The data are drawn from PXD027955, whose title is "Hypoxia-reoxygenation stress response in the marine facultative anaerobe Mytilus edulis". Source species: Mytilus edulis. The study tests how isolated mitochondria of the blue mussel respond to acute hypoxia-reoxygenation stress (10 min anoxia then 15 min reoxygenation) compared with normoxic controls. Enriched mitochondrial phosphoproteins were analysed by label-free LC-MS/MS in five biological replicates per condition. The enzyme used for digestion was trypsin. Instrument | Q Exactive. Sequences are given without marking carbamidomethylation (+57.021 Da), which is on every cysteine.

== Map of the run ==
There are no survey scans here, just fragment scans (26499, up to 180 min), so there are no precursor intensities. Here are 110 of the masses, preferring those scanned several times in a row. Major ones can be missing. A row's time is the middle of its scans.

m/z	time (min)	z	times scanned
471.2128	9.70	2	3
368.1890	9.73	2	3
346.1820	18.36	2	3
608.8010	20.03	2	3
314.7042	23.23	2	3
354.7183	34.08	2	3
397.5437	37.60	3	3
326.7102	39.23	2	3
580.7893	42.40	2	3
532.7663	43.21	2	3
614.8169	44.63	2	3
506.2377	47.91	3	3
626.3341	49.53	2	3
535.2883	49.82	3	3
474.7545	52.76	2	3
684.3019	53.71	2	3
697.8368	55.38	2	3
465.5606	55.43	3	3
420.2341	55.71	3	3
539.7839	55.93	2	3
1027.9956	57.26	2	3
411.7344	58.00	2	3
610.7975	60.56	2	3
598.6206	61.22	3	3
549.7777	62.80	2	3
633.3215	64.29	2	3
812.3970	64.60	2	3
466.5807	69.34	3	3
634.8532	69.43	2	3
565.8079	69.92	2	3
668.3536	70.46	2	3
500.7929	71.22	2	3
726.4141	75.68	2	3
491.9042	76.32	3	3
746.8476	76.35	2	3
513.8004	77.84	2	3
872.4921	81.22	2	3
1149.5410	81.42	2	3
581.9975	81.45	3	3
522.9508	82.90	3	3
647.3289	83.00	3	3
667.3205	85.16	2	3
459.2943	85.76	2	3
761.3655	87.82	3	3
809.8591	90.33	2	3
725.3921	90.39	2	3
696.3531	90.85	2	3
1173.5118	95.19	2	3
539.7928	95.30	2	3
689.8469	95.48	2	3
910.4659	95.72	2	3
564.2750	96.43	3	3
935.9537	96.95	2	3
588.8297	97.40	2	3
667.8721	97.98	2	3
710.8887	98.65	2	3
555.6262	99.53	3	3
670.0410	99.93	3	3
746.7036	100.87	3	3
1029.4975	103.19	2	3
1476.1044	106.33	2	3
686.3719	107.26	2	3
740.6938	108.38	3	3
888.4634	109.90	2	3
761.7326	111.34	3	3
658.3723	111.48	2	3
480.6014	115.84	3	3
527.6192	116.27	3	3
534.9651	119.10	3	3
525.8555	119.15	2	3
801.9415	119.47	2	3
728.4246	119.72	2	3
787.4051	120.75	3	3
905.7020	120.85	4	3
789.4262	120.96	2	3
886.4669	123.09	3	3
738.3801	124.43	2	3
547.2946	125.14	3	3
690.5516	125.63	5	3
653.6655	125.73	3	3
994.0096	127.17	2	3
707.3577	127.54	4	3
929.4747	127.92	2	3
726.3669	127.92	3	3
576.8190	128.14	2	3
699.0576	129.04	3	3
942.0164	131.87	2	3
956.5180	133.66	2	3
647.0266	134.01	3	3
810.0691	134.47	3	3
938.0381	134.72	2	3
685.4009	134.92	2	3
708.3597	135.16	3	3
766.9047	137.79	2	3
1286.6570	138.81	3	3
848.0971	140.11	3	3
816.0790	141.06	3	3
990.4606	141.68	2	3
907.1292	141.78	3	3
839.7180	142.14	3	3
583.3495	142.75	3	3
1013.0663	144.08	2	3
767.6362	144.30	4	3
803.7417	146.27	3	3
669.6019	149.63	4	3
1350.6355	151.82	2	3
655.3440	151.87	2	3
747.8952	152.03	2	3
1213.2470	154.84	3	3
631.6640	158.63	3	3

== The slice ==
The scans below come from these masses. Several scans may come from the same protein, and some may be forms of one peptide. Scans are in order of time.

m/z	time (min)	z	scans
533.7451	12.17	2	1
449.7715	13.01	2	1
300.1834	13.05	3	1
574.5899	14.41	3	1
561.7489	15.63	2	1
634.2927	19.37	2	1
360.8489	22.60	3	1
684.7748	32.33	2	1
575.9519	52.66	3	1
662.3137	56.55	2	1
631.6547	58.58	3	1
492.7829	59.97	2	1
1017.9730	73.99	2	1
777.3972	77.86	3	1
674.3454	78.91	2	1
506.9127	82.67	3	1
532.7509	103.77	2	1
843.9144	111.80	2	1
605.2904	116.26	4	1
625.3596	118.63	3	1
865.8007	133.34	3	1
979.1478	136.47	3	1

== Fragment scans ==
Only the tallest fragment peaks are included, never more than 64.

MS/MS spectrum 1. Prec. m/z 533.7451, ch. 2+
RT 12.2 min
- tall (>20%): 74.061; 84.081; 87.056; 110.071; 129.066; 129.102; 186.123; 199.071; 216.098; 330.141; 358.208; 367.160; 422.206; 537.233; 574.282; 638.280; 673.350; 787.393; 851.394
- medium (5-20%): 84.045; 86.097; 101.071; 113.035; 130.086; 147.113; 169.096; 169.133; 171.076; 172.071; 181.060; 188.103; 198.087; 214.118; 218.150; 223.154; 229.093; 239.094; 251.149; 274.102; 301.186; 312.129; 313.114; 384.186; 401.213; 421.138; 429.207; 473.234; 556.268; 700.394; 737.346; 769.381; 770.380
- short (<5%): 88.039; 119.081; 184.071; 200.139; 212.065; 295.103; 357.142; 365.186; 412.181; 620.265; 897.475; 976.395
Assigned peaks:
147.11 → y1 +K
218.15 → y2 +A
365.19 → y3 +M(ox)
422.21 → y4 +G
537.23 → y5 +D
638.28 → y6 +T
737.35 → y7 +V
851.39 → y8 +N
216.10 → b2 +TN
330.14 → b3 +N
429.21 → b4 +V
129.10 → y1-H2O
130.09 → y1-NH3
200.14 → y2-H2O
301.19 → y3-CH4SO
358.21 → y4-CH4SO
473.23 → y5-CH4SO
574.28 → y6-CH4SO
620.27 → y6-H2O
673.35 → y7-CH4SO
787.39 → y8-CH4SO
198.09 → b2-H2O
199.07 → b2-NH3
312.13 → b3-H2O
313.11 → b3-NH3
412.18 → b4-NH3
74.06 → a1
188.10 → a2
401.21 → a4
186.12 → internal-NV-CO
214.12 → internal-NV
229.09 → internal-NN
274.10 → internal-TDG
421.14 → internal-TDGM(ox)
84.08 → K-NH3 immonium
87.06 → N immonium
88.04 → D immonium
Interpretation: TNNVTDGM(ox)AK [secure]
From: non-specific serine/threonine protein kinase (MEDL_66138, A0A8S3VER9)

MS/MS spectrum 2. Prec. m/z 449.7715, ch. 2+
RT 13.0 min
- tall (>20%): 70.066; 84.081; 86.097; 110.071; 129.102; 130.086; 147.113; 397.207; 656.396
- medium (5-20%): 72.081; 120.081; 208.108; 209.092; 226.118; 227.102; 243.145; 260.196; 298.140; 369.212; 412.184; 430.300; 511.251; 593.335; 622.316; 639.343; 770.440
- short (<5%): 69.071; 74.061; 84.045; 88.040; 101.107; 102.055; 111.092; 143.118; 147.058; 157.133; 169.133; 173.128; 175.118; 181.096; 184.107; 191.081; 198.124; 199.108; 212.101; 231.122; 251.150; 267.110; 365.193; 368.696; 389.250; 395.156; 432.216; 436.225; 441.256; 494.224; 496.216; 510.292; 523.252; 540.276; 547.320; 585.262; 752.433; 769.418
Assigned peaks:
147.11 → y1 +K
260.20 → y2 +I
430.30 → y4 +AV
656.40 → y6 +PE
770.44 → y7 +N
243.15 → b2 +KN
540.28 → b5 +PEA
639.34 → b6 +V
752.43 → b7 +I
129.10 → y1-H2O
130.09 → y1-NH3
226.12 → b2-NH3
523.25 → b5-NH3
622.32 → b6-NH3
101.11 → a1
441.26 → parent-NH3²⁺
298.14 → internal-PEA
397.21 → internal-PEAV
412.18 → internal-NPEA
510.29 → internal-PEAVI
70.07 → P immonium
72.08 → V immonium
84.05 → E-H2O immonium
84.08 → K-NH3 immonium
86.10 → L/I immonium
102.06 → E immonium
Interpretation: KNPEAVIK [secure]
From: non-specific serine/threonine protein kinase (MEDL_66138, A0A8S3VER9)

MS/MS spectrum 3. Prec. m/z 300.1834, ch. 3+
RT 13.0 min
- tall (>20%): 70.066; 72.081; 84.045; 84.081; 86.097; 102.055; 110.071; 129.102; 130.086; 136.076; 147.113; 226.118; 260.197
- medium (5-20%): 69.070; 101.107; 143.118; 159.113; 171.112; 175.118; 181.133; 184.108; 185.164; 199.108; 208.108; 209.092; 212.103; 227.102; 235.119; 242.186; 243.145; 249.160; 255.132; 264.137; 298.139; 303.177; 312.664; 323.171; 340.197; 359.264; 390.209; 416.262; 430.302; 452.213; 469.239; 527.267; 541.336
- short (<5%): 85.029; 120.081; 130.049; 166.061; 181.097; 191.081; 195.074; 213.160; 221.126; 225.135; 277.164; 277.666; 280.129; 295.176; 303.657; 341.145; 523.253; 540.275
Same neutral mass as scan 2, at another charge and at about the same time. Shared peaks include that scan's b2, b5, y1, y2 and y4.
Assigned peaks:
147.11 → y1 +K
260.20 → y2 +I
359.26 → y3 +V
430.30 → y4 +A
243.15 → b2 +KN
340.20 → b3 +P
469.24 → b4 +E
540.28 → b5 +A
129.10 → y1-H2O
130.09 → y1-NH3
242.19 → y2-H2O
541.34 → y5-H2O
225.14 → b2-H2O
226.12 → b2-NH3
323.17 → b3-NH3
452.21 → b4-NH3
523.25 → b5-NH3
101.11 → a1
143.12 → internal-AV-CO
171.11 → internal-AV
184.11 → internal-NP-CO
185.16 → internal-VI-CO
199.11 → internal-PE-CO
209.09 → internal-PE-H2O
212.10 → internal-NP
213.16 → internal-VI
227.10 → internal-PE
280.13 → internal-PEA-H2O
298.14 → internal-PEA
341.15 → internal-NPE
70.07 → P immonium
72.08 → V immonium
84.05 → E-H2O immonium
84.08 → K-NH3 immonium
86.10 → L/I immonium
102.06 → E immonium
Interpretation: KNPEAVIK [secure]
From: non-specific serine/threonine protein kinase (MEDL_66138, A0A8S3VER9)

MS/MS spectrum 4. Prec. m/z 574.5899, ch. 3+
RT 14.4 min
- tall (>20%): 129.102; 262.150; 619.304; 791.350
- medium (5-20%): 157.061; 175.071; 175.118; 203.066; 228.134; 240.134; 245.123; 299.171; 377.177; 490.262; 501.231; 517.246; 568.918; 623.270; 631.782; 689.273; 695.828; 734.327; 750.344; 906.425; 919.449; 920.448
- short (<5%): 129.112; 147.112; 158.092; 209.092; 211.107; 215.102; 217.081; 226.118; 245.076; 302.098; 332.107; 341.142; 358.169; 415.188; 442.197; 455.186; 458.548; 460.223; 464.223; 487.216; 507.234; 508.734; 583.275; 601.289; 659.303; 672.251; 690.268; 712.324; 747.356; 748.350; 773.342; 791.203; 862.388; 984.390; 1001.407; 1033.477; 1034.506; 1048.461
Assigned peaks:
175.12 → y1 +R
262.15 → y2 +S
377.18 → y3 +D
490.26 → y4 +L
619.30 → y5 +E
734.33 → y6 +D
791.35 → y7 +G
919.45 → y8 +K
460.22 → y8²⁺
1033.48 → y9 +N
517.25 → y9²⁺
631.78 → y11²⁺ +ND
695.83 → y12²⁺ +K
464.22 → y12³⁺
507.23 → y13³⁺ +E
203.07 → b2 +SD
332.11 → b3 +E
689.27 → b6 +KND
158.09 → y1-NH3
245.12 → y2-NH3
601.29 → y5-H2O
773.34 → y7-H2O
508.73 → y9-NH3²⁺
623.27 → y11-NH3²⁺
442.20 → b4-H2O
672.25 → b6-NH3
175.07 → a2
568.92 → parent-NH3³⁺
217.08 → internal-DE-CO
245.08 → internal-DE
302.10 → internal-GDE
358.17 → internal-KND
487.22 → internal-DEKN
129.11 → R immonium
Interpretation: SDEKNDNKGDELDSR [secure]
From: a variant or close relative of non-specific serine/threonine protein kinase (MEDL_66138, A0A8S3VER9)

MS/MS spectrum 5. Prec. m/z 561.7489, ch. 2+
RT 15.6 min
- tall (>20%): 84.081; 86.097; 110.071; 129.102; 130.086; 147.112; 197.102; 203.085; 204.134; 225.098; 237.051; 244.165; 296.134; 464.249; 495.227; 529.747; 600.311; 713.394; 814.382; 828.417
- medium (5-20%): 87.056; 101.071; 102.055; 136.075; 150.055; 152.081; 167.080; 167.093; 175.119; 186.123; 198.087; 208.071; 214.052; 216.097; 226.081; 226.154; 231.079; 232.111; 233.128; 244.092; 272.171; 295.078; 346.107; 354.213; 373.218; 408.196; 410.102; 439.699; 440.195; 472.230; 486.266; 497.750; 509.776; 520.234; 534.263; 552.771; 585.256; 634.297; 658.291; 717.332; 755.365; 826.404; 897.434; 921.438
Assigned peaks:
147.11 → y1 +K
244.17 → y2 +P
486.27 → y4 +NQ
600.31 → y5 +N
713.39 → y6 +L
828.42 → y7 +D
295.08 → b2 +M(ox)M(ox)
410.10 → b3 +D
129.10 → y1-H2O
130.09 → y1-NH3
226.15 → y2-H2O
354.21 → y3-H2O
231.08 → b2-CH4SO
346.11 → b3-CH4SO
529.75 → parent-CH4SO²⁺
84.08 → K-NH3 immonium
86.10 → L/I immonium
87.06 → N immonium
101.07 → Q immonium
Interpretation: M(ox)M(ox)DLNNQPK [secure]
From: non-specific serine/threonine protein kinase (MEDL_66138, A0A8S3VER9)

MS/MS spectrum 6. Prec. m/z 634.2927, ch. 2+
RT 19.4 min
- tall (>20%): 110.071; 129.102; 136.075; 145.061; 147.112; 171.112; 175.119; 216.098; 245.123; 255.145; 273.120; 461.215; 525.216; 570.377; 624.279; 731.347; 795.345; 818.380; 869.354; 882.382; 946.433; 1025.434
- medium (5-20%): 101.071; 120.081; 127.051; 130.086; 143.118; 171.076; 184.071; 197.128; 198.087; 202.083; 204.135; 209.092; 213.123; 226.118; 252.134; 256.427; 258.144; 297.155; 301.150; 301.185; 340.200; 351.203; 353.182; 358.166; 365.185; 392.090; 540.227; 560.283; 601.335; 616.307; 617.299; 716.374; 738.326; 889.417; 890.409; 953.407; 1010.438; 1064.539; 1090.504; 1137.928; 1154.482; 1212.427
Assigned peaks:
147.11 → y1 +K
365.19 → y3 +M(ox)A
525.22 → y4 +C
624.28 → y5 +V
738.33 → y6 +N
795.35 → y7 +G
882.38 → y8 +S
953.41 → y9 +A
1010.44 → y10 +G
1154.48 → y12 +GS
171.11 → b2 +LG
258.14 → b3 +S
129.10 → y1-H2O
130.09 → y1-NH3
301.19 → y3-CH4SO
461.22 → y4-CH4SO
560.28 → y5-CH4SO
731.35 → y7-CH4SO
818.38 → y8-CH4SO
889.42 → y9-CH4SO
946.43 → y10-CH4SO
540.23 → y11-H2O²⁺
297.16 → b4-H2O
143.12 → a2
184.07 → internal-GSG-H2O
198.09 → internal-SGA-H2O
202.08 → internal-GSG
216.10 → internal-SGA
273.12 → internal-GSGA
Interpretation: LGSGASGNVCM(ox)AK [secure]
From: non-specific serine/threonine protein kinase (MEDL_66138, A0A8S3VER9)

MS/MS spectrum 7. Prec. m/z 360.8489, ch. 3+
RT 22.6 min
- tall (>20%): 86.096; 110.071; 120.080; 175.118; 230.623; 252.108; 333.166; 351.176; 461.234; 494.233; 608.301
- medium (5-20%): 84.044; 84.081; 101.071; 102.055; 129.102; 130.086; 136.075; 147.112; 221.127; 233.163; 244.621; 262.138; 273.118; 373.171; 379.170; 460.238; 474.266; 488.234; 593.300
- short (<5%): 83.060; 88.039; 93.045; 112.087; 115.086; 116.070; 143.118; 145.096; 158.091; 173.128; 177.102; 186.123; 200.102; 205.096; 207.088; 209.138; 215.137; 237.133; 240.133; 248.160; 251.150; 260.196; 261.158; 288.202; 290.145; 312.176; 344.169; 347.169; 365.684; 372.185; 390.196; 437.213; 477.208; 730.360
Assigned peaks:
175.12 → y1 +R
290.15 → y2 +D
437.21 → y3 +F
494.23 → y4 +G
593.30 → y5 +V
730.36 → y6 +H
365.68 → y6²⁺
252.11 → b2 +HN
351.18 → b3 +V
488.23 → b4 +H
244.62 → b4²⁺
158.09 → y1-NH3
273.12 → y2-NH3
477.21 → y4-NH3
333.17 → b3-H2O
460.24 → a4
177.10 → internal-GF-CO
205.10 → internal-GF
209.14 → internal-VH-CO
237.13 → internal-VH
88.04 → D immonium
110.07 → H immonium
112.09 → R-NH3 immonium
120.08 → F immonium
Interpretation: HNVHVGFDR [secure]
From: non-specific serine/threonine protein kinase (MEDL_66138, A0A8S3VER9)

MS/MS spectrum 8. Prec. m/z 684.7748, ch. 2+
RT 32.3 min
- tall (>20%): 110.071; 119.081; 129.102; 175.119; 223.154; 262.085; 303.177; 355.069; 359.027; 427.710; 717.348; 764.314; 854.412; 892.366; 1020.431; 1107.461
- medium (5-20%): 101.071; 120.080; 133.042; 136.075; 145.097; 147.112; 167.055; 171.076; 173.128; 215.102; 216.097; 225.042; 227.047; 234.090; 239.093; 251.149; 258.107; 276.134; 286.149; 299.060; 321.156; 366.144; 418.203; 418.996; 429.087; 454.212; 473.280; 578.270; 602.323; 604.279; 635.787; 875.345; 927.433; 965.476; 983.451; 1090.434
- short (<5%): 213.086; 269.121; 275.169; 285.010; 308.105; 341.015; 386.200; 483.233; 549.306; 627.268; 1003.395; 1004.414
Assigned peaks:
175.12 → y1 +R
303.18 → y2 +Q
418.20 → y3 +D
604.28 → y4 +W
764.31 → y5 +C
892.37 → y6 +Q
1020.43 → y7 +Q
1107.46 → y8 +S
262.09 → b2 +TC
286.15 → y2-NH3
875.35 → y6-NH3
1003.40 → y7-NH3
1090.43 → y8-NH3
234.09 → a2
101.07 → Q immonium
133.04 → C(cam) immonium
Interpretation: TCSQQCWDQR [secure]
From: protein kinase C (MEDL_14788, A0A8S3QU17)

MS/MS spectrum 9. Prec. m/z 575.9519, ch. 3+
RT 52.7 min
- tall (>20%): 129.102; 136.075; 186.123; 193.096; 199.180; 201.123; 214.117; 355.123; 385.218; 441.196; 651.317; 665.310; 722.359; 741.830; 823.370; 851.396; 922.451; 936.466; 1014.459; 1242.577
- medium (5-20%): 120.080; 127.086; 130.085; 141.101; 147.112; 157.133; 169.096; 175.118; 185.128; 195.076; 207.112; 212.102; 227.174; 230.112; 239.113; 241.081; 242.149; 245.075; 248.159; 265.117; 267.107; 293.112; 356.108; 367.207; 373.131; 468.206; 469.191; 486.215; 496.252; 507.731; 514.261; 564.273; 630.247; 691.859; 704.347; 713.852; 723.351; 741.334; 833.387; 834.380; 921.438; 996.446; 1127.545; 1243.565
Assigned peaks:
147.11 → y1 +K
248.16 → y2 +T
385.22 → y3 +H
514.26 → y4 +E
651.32 → y5 +H
722.36 → y6 +A
851.40 → y7 +E
1014.46 → y8 +Y
507.73 → y8²⁺
1127.55 → y9 +I
564.27 → y9²⁺
1242.58 → y10 +D
227.17 → b2 +LI
129.10 → y1-H2O
130.09 → y1-NH3
367.21 → y3-H2O
496.25 → y4-H2O
704.35 → y6-H2O
833.39 → y7-H2O
834.38 → y7-NH3
996.45 → y8-H2O
741.33 → y12-H2O²⁺
741.83 → y12-NH3²⁺
199.18 → a2
239.11 → internal-HT
242.15 → internal-IQ
245.08 → internal-ED
265.12 → internal-YE-CO
267.11 → internal-HE
293.11 → internal-YE
355.12 → internal-QED-H2O
373.13 → internal-QED
486.22 → internal-IQED
136.08 → Y immonium
Interpretation: LIQEDIYEAHEHTK [secure]
From: Tyrosine-protein kinase (MEDL_53516, A0A8S3U615)

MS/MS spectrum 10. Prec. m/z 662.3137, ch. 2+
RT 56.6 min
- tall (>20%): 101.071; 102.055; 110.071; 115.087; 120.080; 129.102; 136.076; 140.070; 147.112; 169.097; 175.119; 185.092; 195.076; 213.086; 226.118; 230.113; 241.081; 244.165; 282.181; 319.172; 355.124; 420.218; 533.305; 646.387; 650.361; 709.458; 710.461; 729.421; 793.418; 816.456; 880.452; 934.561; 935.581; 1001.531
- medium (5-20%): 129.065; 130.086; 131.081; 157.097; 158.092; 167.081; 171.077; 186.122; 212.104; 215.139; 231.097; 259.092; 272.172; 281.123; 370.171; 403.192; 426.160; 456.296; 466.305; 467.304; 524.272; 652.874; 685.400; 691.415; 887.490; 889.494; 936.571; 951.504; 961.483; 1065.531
Assigned peaks:
175.12 → y1 +R
319.17 → y3 +GS
420.22 → y4 +T
533.31 → y5 +I
646.39 → y6 +I
793.42 → y7 +M(ox)
880.45 → y8 +S
1065.53 → y10 +NA
259.09 → b2 +EE
158.09 → y1-NH3
403.19 → y4-NH3
729.42 → y7-CH4SO
816.46 → y8-CH4SO
887.49 → y9-CH4SO
1001.53 → y10-CH4SO
524.27 → y10-H2O²⁺
241.08 → b2-H2O
355.12 → b3-H2O
426.16 → b4-H2O
102.06 → a1
231.10 → a2
Interpretation: EENASM(ox)IITGSR [secure]
From: UspA domain-containing protein (MEDL_21699, A0A8S3RL47)

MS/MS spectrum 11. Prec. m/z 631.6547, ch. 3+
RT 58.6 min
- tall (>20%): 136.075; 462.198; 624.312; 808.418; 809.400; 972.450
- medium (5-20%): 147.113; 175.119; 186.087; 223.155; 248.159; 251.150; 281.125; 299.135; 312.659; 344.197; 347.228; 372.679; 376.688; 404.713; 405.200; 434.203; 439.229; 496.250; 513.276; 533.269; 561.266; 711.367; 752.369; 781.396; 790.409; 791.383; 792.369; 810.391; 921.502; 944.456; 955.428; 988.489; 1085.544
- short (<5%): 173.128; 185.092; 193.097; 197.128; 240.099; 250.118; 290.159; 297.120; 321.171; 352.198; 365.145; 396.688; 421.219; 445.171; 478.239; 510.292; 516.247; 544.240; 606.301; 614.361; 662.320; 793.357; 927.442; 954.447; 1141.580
Assigned peaks:
147.11 → y1 +K
248.16 → y2 +T
347.23 → y3 +V
510.29 → y4 +Y
711.37 → y6 +SN
808.42 → y7 +P
404.71 → y7²⁺
921.50 → y8 +I
1141.58 → y10 +GY
251.15 → b2 +HL
352.20 → b3 +T
439.23 → b4 +S
496.25 → b5 +G
624.31 → b6 +Q
312.66 → b6²⁺
752.37 → b7 +Q
376.69 → b7²⁺
405.20 → b8²⁺ +G
972.45 → b9 +Y
1085.54 → b10 +I
790.41 → y7-H2O
421.22 → b4-H2O
478.24 → b5-H2O
606.30 → b6-H2O
791.38 → b8-H2O
792.37 → b8-NH3
396.69 → b8-NH3²⁺
954.45 → b9-H2O
955.43 → b9-NH3
223.16 → a2
944.46 → a9
185.09 → internal-PS
186.09 → internal-GQ
281.13 → internal-PSN-H2O
299.14 → internal-PSN
365.15 → internal-SNY
462.20 → internal-PSNY
561.27 → internal-PSNYV
136.08 → Y immonium
Interpretation: HLTSGQQGYIPSNYVTK [secure]
From: Tyrosine-protein kinase (MEDL_53516, A0A8S3U615)

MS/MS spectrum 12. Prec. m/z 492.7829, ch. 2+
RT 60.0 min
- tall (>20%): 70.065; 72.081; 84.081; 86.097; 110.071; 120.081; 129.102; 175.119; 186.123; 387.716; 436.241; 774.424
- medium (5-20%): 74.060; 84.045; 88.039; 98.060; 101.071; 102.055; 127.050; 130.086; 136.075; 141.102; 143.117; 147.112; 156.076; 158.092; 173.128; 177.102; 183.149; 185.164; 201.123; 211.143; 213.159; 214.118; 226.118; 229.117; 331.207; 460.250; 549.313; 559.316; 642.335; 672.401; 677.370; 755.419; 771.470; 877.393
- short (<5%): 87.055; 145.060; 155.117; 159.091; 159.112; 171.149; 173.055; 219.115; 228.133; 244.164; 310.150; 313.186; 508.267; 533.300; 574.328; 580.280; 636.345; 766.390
Assigned peaks:
175.12 → y1 +R
549.31 → y4 +VQF
677.37 → y5 +Q
774.42 → y6 +P
387.72 → y6²⁺
436.24 → y7²⁺ +P
211.14 → b2 +LP
158.09 → y1-NH3
183.15 → a2
226.12 → internal-PQ
228.13 → internal-QV
70.07 → P immonium
72.08 → V immonium
84.05 → Q-NH3 immonium
86.10 → L/I immonium
101.07 → Q immonium
120.08 → F immonium
Interpretation: LPPQVQFR [secure]
From: Tyrosine-protein kinase (MEDL_53516, A0A8S3U615)
Likely also present: NVVLVEGVR/2 at m/z 492.80, with b2 214.12, b3 313.19, y3 331.21, y4 460.25, y5 559.32, y6 672.40, y7 771.47

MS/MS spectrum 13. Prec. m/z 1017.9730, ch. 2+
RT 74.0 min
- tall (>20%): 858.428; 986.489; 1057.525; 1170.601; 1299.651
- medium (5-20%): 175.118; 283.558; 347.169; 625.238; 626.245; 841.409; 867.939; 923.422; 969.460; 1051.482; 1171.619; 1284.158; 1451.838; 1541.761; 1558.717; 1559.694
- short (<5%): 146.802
Assigned peaks:
175.12 → y1 +R
858.43 → y7
986.49 → y8 +Q
1057.53 → y9 +A
1170.60 → y10 +L
1299.65 → y11 +E
841.41 → y7-NH3
969.46 → y8-NH3
Interpretation: SAAGGDNYELAQPIEEQSR [probable]
From: Uncharacterized protein (MEDL_66464, A0A8S3VBB8)

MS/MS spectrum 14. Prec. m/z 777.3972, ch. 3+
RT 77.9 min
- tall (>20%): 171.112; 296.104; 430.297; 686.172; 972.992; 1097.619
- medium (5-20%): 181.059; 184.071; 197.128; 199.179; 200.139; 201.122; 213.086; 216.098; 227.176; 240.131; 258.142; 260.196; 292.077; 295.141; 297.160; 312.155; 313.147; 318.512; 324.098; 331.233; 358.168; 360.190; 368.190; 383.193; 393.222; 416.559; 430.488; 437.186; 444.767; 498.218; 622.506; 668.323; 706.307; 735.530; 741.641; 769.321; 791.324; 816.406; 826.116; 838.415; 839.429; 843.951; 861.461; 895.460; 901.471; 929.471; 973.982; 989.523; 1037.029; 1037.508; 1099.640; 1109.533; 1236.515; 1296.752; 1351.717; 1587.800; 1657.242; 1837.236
Against scan 6, the neutral mass is about 1062.60 Da heavier. Shared peaks include scan 6's b2 and b3. Shifted by that mass: scan 6's y4 to 1587.80 (y15 here).
Assigned peaks:
260.20 → y2 +IK
331.23 → y3 +A
430.30 → y4 +V
1097.62 → y11
1296.75 → y13 +AK
1587.80 → y15 +CM
843.95 → y16²⁺ +V
929.47 → y18²⁺ +GN
972.99 → y19²⁺ +S
1037.03 → y21²⁺ +GA
171.11 → b2 +LG
258.14 → b3 +S
240.13 → b3-H2O
297.16 → b4-H2O
368.19 → b5-H2O
216.10 → internal-SGA
312.16 → internal-PVD
358.17 → internal-SGNV
383.19 → internal-PVDA
498.22 → internal-PVDAD
Interpretation: LGSGASGNVCMAKPVDADAVVAIK [probable]
From: non-specific serine/threonine protein kinase (MEDL_66138, A0A8S3VER9)

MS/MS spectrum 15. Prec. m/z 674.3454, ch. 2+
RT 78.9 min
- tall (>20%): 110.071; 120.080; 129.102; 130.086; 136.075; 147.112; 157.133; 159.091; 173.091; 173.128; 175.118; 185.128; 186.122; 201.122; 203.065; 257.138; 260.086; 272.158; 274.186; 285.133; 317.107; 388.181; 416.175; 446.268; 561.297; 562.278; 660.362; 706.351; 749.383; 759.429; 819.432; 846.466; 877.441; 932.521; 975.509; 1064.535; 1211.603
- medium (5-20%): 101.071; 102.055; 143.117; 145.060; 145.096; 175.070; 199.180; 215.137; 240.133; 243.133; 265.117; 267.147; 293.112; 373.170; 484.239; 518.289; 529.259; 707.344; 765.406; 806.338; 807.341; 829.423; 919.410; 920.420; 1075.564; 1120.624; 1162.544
Assigned peaks:
147.11 → y1 +K
518.29 → y5
706.35 → y7 +GM
819.43 → y8 +L
932.52 → y9 +L
203.07 → b2 +SD
317.11 → b3 +N
416.18 → b4 +V
529.26 → b5 +L
129.10 → y1-H2O
130.09 → y1-NH3
175.07 → a2
388.18 → a4
Interpretation: SDNVLLGMNGTVK [probable]
From: non-specific serine/threonine protein kinase (MEDL_66138, A0A8S3VER9)

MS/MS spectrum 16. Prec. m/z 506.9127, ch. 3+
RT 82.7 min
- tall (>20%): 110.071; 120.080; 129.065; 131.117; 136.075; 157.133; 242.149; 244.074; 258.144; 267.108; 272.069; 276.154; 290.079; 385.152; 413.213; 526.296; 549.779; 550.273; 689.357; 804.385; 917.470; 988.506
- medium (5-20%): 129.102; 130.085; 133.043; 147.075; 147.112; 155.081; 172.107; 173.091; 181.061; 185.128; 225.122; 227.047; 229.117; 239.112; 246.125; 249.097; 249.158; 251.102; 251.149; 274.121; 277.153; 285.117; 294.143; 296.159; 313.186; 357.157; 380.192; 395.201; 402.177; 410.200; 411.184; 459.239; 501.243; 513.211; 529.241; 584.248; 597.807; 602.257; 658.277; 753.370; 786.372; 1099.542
Assigned peaks:
147.11 → y1 +K
276.15 → y2 +E
413.21 → y3 +H
526.30 → y4 +L
689.36 → y5 +Y
804.39 → y6 +D
917.47 → y7 +L
459.24 → y7²⁺
988.51 → y8 +A
290.08 → b2 +EC
602.26 → b5 +LQA
129.10 → y1-H2O
130.09 → y1-NH3
258.14 → y2-H2O
395.20 → y3-H2O
786.37 → y6-H2O
1099.54 → y9-NH3
549.78 → y9-H2O²⁺
550.27 → y9-NH3²⁺
272.07 → b2-H2O
385.15 → b3-H2O
513.21 → b4-H2O
584.25 → b5-H2O
157.13 → internal-AL-CO
185.13 → internal-AL
229.12 → internal-LD
239.11 → internal-HE-CO
242.15 → internal-LQ
246.13 → internal-CL-CO
249.10 → internal-HE-H2O
249.16 → internal-YL-CO
251.15 → internal-LH
267.11 → internal-HE
274.12 → internal-CL
277.15 → internal-YL
313.19 → internal-LQA
380.19 → internal-LHE
402.18 → internal-CLQ
529.24 → internal-DYLH
110.07 → H immonium
133.04 → C(cam) immonium
136.08 → Y immonium
Interpretation: ECLQALDYLHEK [secure]
From: non-specific serine/threonine protein kinase (MEDL_66138, A0A8S3VER9)

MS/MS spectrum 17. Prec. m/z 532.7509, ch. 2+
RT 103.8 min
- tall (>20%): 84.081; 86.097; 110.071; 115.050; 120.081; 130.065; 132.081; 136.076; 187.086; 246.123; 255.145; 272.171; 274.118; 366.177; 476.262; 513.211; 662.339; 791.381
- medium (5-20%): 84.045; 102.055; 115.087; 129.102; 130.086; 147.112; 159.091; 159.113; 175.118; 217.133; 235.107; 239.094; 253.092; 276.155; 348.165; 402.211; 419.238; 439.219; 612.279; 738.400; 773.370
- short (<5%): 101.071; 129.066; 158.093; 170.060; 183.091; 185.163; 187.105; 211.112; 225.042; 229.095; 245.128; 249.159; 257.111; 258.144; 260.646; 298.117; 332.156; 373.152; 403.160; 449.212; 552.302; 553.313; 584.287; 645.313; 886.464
Assigned peaks:
175.12 → y1 +R
272.17 → y2 +P
419.24 → y3 +F
476.26 → y4 +G
662.34 → y5 +W
791.38 → y6 +E
274.12 → b2 +SW
403.16 → b3 +E
158.09 → y1-NH3
255.15 → y2-NH3
402.21 → y3-NH3
645.31 → y5-NH3
773.37 → y6-H2O
246.12 → a2
217.13 → internal-FP-CO
245.13 → internal-FP
373.15 → internal-EWG
84.05 → E-H2O immonium
102.06 → E immonium
120.08 → F immonium
159.09 → W immonium
Interpretation: SWEWGFPR [secure]
From: Non-lysosomal glucosylceramidase (MEDL_4566, A0A8S3Q1Q2)

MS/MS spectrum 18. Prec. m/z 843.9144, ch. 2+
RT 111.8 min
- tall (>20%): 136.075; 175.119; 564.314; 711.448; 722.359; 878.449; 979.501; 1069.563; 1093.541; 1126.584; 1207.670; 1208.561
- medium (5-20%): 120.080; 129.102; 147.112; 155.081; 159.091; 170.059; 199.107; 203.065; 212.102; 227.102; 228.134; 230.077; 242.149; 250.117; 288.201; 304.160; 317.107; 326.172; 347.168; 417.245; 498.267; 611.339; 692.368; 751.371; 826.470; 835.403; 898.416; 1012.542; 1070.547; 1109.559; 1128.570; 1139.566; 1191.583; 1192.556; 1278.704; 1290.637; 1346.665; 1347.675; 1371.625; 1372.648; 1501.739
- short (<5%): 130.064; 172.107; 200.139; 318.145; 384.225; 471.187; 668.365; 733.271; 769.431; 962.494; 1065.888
Assigned peaks:
175.12 → y1 +R
288.20 → y2 +L
711.45 → y6
826.47 → y7 +D
1012.54 → y9 +GE
1069.56 → y10 +G
1126.58 → y11 +G
1346.67 → y13 +GY
722.36 → y14²⁺ +P
498.27 → y9-NH3²⁺
1109.56 → y11-NH3
835.40 → parent-NH3²⁺
212.10 → internal-GPG
318.15 → internal-PGY
326.17 → internal-DPL
136.08 → Y immonium
159.09 → W immonium
1347.68 → y13 iso1
Interpretation: WGPGYGGGEDPLNVLR [secure]
From: Diacylglycerol kinase (MEDL_54357, A0A8S3UFB3)

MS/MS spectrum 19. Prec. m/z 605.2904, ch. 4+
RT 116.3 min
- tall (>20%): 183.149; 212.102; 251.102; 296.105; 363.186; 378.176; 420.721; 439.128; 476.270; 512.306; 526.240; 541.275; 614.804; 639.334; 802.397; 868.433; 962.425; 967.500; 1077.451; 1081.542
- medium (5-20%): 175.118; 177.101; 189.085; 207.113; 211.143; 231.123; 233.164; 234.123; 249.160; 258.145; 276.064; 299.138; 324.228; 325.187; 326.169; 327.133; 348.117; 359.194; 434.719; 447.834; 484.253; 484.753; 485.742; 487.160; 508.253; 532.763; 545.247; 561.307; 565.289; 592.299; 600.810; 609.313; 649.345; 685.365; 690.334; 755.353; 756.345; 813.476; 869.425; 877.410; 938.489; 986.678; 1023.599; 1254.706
Assigned peaks:
363.19 → y3 +SEK
476.27 → y4 +L
639.33 → y5 +Y
802.40 → y6 +Y
962.43 → y7 +C
1077.45 → y8 +D
755.35 → b6
378.18 → b6²⁺
868.43 → b7 +I
434.72 → b7²⁺
967.50 → b8 +V
484.25 → b8²⁺
1081.54 → b9 +N
541.28 → b9²⁺
614.80 → b10²⁺ +F
258.15 → y2-H2O
526.24 → b4-H2O
532.76 → b9-NH3²⁺
251.10 → a2
212.10 → internal-PN
276.06 → internal-DC
299.14 → internal-YY-CO
325.19 → internal-PNI
327.13 → internal-YY
439.13 → internal-DCY
487.16 → internal-CYY
685.37 → internal-PNIVNF
Interpretation: DYKHPNIVNFLDCYYLSEK [secure]
From: non-specific serine/threonine protein kinase (MEDL_66138, A0A8S3VER9)

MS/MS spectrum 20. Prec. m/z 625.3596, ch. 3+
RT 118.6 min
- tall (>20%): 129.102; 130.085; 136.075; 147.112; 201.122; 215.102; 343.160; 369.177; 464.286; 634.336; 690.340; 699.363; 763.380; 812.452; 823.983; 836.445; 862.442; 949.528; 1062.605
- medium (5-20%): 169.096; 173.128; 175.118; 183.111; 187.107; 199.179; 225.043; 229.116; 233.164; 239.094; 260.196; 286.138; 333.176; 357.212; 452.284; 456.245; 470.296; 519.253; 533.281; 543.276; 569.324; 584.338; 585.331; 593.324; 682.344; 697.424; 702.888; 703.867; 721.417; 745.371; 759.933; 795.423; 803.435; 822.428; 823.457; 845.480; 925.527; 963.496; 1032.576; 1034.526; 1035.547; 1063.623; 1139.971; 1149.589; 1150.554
Assigned peaks:
147.11 → y1 +K
260.20 → y2 +L
464.29 → y4 +GF
593.32 → y5 +E
721.42 → y6 +K
836.45 → y7 +D
949.53 → y8 +L
1062.61 → y9 +L
702.89 → y12²⁺ +DNL
229.12 → b2 +DL
357.21 → b3 +K
470.30 → b4 +L
585.33 → b5 +D
699.36 → b6 +N
812.45 → b7 +L
925.53 → b8 +L
129.10 → y1-H2O
130.09 → y1-NH3
452.28 → b4-H2O
682.34 → b6-NH3
795.42 → b7-NH3
201.12 → a2
343.16 → internal-LDN
456.25 → internal-LDNL
Interpretation: DLKLDNLLLDKEGFLK [secure]
From: protein kinase C (MEDL_14788, A0A8S3QU17)

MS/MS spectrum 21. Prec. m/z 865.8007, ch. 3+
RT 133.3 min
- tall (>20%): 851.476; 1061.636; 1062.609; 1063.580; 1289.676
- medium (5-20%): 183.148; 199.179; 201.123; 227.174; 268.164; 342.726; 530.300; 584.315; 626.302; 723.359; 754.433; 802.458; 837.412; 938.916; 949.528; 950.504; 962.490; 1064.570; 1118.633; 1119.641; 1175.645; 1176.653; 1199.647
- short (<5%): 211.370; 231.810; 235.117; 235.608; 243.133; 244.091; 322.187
Assigned peaks:
322.19 → y2 +FR
584.32 → y4 +YV
754.43 → y6 +GL
851.48 → y7 +P
1118.63 → y10 +GPL
1175.65 → y11 +G
1289.68 → y12 +N
227.17 → b2 +LL
802.46 → b7
949.53 → b8 +F
1063.58 → b9 +N
1176.65 → b10 +L
199.18 → a2
235.12 → internal-PH
243.13 → internal-LE
244.09 → internal-EN
268.16 → internal-GPL
530.30 → internal-PGLYV
723.36 → internal-PHQVFN
1119.64 → y10 iso1
Interpretation: LLNPHQVFNLENGGPLPGLYVFR picked at isotope +1 [probable]; LLNPHQVFNLEN(deam)GGPLPGLYVFR [outside chance]
Either deamidation, or the instrument picked a heavier isotope.
From: Diacylglycerol kinase (MEDL_54357, A0A8S3UFB3)

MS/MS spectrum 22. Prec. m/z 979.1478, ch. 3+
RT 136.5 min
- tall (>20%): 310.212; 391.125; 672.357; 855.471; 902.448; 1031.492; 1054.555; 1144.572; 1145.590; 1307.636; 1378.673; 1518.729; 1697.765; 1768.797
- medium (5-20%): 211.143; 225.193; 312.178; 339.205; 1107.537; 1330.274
Assigned peaks:
312.18 → y2 +HR
672.36 → y5 +NFV
902.45 → y7 +TE
1031.49 → y8 +E
1144.57 → y9 +L
1307.64 → y10 +Y
1378.67 → y11 +A
1697.77 → y14 +DGM(ox)
1768.80 → y15 +A
211.14 → b2 +LP
310.21 → b3 +V
855.47 → b8
1054.56 → b10 +AQ
1518.73 → y13-CH4SO
391.13 → internal-ADGM(ox)
Interpretation: LPVIVDM(ox)AAQIADGM(ox)AYLETENFVHR [secure]
From: Tyrosine-protein kinase (MEDL_53516, A0A8S3U615)

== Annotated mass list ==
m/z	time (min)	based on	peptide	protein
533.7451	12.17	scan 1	TNNVTDGM(ox)AK	non-specific serine/threonine protein kinase (A0A8S3VER9)
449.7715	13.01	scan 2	KNPEAVIK	non-specific serine/threonine protein kinase (A0A8S3VER9)
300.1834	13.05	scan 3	KNPEAVIK	non-specific serine/threonine protein kinase (A0A8S3VER9)
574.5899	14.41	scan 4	SDEKNDNKGDELDSR	a variant or close relative of non-specific serine/threonine protein kinase (A0A8S3VER9)
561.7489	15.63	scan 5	M(ox)M(ox)DLNNQPK	non-specific serine/threonine protein kinase (A0A8S3VER9)
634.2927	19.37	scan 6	LGSGASGNVCM(ox)AK	non-specific serine/threonine protein kinase (A0A8S3VER9)
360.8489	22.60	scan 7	HNVHVGFDR	non-specific serine/threonine protein kinase (A0A8S3VER9)
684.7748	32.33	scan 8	TCSQQCWDQR	protein kinase C (A0A8S3QU17)
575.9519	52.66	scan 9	LIQEDIYEAHEHTK	Tyrosine-protein kinase (A0A8S3U615)
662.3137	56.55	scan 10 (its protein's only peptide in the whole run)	EENASM(ox)IITGSR	UspA domain-containing protein (A0A8S3RL47) (rests on one peptide)
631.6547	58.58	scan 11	HLTSGQQGYIPSNYVTK	Tyrosine-protein kinase (A0A8S3U615)
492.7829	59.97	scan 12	LPPQVQFR	Tyrosine-protein kinase (A0A8S3U615)
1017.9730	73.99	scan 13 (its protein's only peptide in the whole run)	SAAGGDNYELAQPIEEQSR	Uncharacterized protein (A0A8S3VBB8) (rests on one peptide)
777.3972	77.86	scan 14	LGSGASGNVCMAKPVDADAVVAIK	non-specific serine/threonine protein kinase (A0A8S3VER9)
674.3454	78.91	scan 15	SDNVLLGMNGTVK	non-specific serine/threonine protein kinase (A0A8S3VER9)
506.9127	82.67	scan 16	ECLQALDYLHEK	non-specific serine/threonine protein kinase (A0A8S3VER9)
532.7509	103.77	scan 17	SWEWGFPR	Non-lysosomal glucosylceramidase (A0A8S3Q1Q2)
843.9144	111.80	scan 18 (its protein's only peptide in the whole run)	WGPGYGGGEDPLNVLR	Diacylglycerol kinase (A0A8S3UFB3) (rests on one peptide)
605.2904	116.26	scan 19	DYKHPNIVNFLDCYYLSEK	non-specific serine/threonine protein kinase (A0A8S3VER9)
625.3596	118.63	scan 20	DLKLDNLLLDKEGFLK	protein kinase C (A0A8S3QU17)
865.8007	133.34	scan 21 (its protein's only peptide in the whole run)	LLNPHQVFNLENGGPLPGLYVFR picked at isotope +1	Diacylglycerol kinase (A0A8S3UFB3) (rests on one peptide)
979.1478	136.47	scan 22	LPVIVDM(ox)AAQIADGM(ox)AYLETENFVHR	Tyrosine-protein kinase (A0A8S3U615)

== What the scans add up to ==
- Scans 1, 2, 3, 4, 5, 6, 7, 14, 15, 16 and 19: 10 peptides of non-specific serine/threonine protein kinase (MEDL_66138, A0A8S3VER9) or of its close relatives.
- Scans 8 and 20: 2 peptides of protein kinase C (MEDL_14788, A0A8S3QU17). These scans cover residues 295-304 and 690-705 of its 892 residues.
- Scans 9, 11, 12 and 22: 4 peptides of Tyrosine-protein kinase (MEDL_53516, A0A8S3U615). These scans cover residues 97-113, 222-229, 332-357 and 382-395 of its 621 residues.
- Scans 18 and 21: 2 peptides of Diacylglycerol kinase (MEDL_54357, A0A8S3UFB3). These scans cover residues 621-643 and 697-712 of its 956 residues.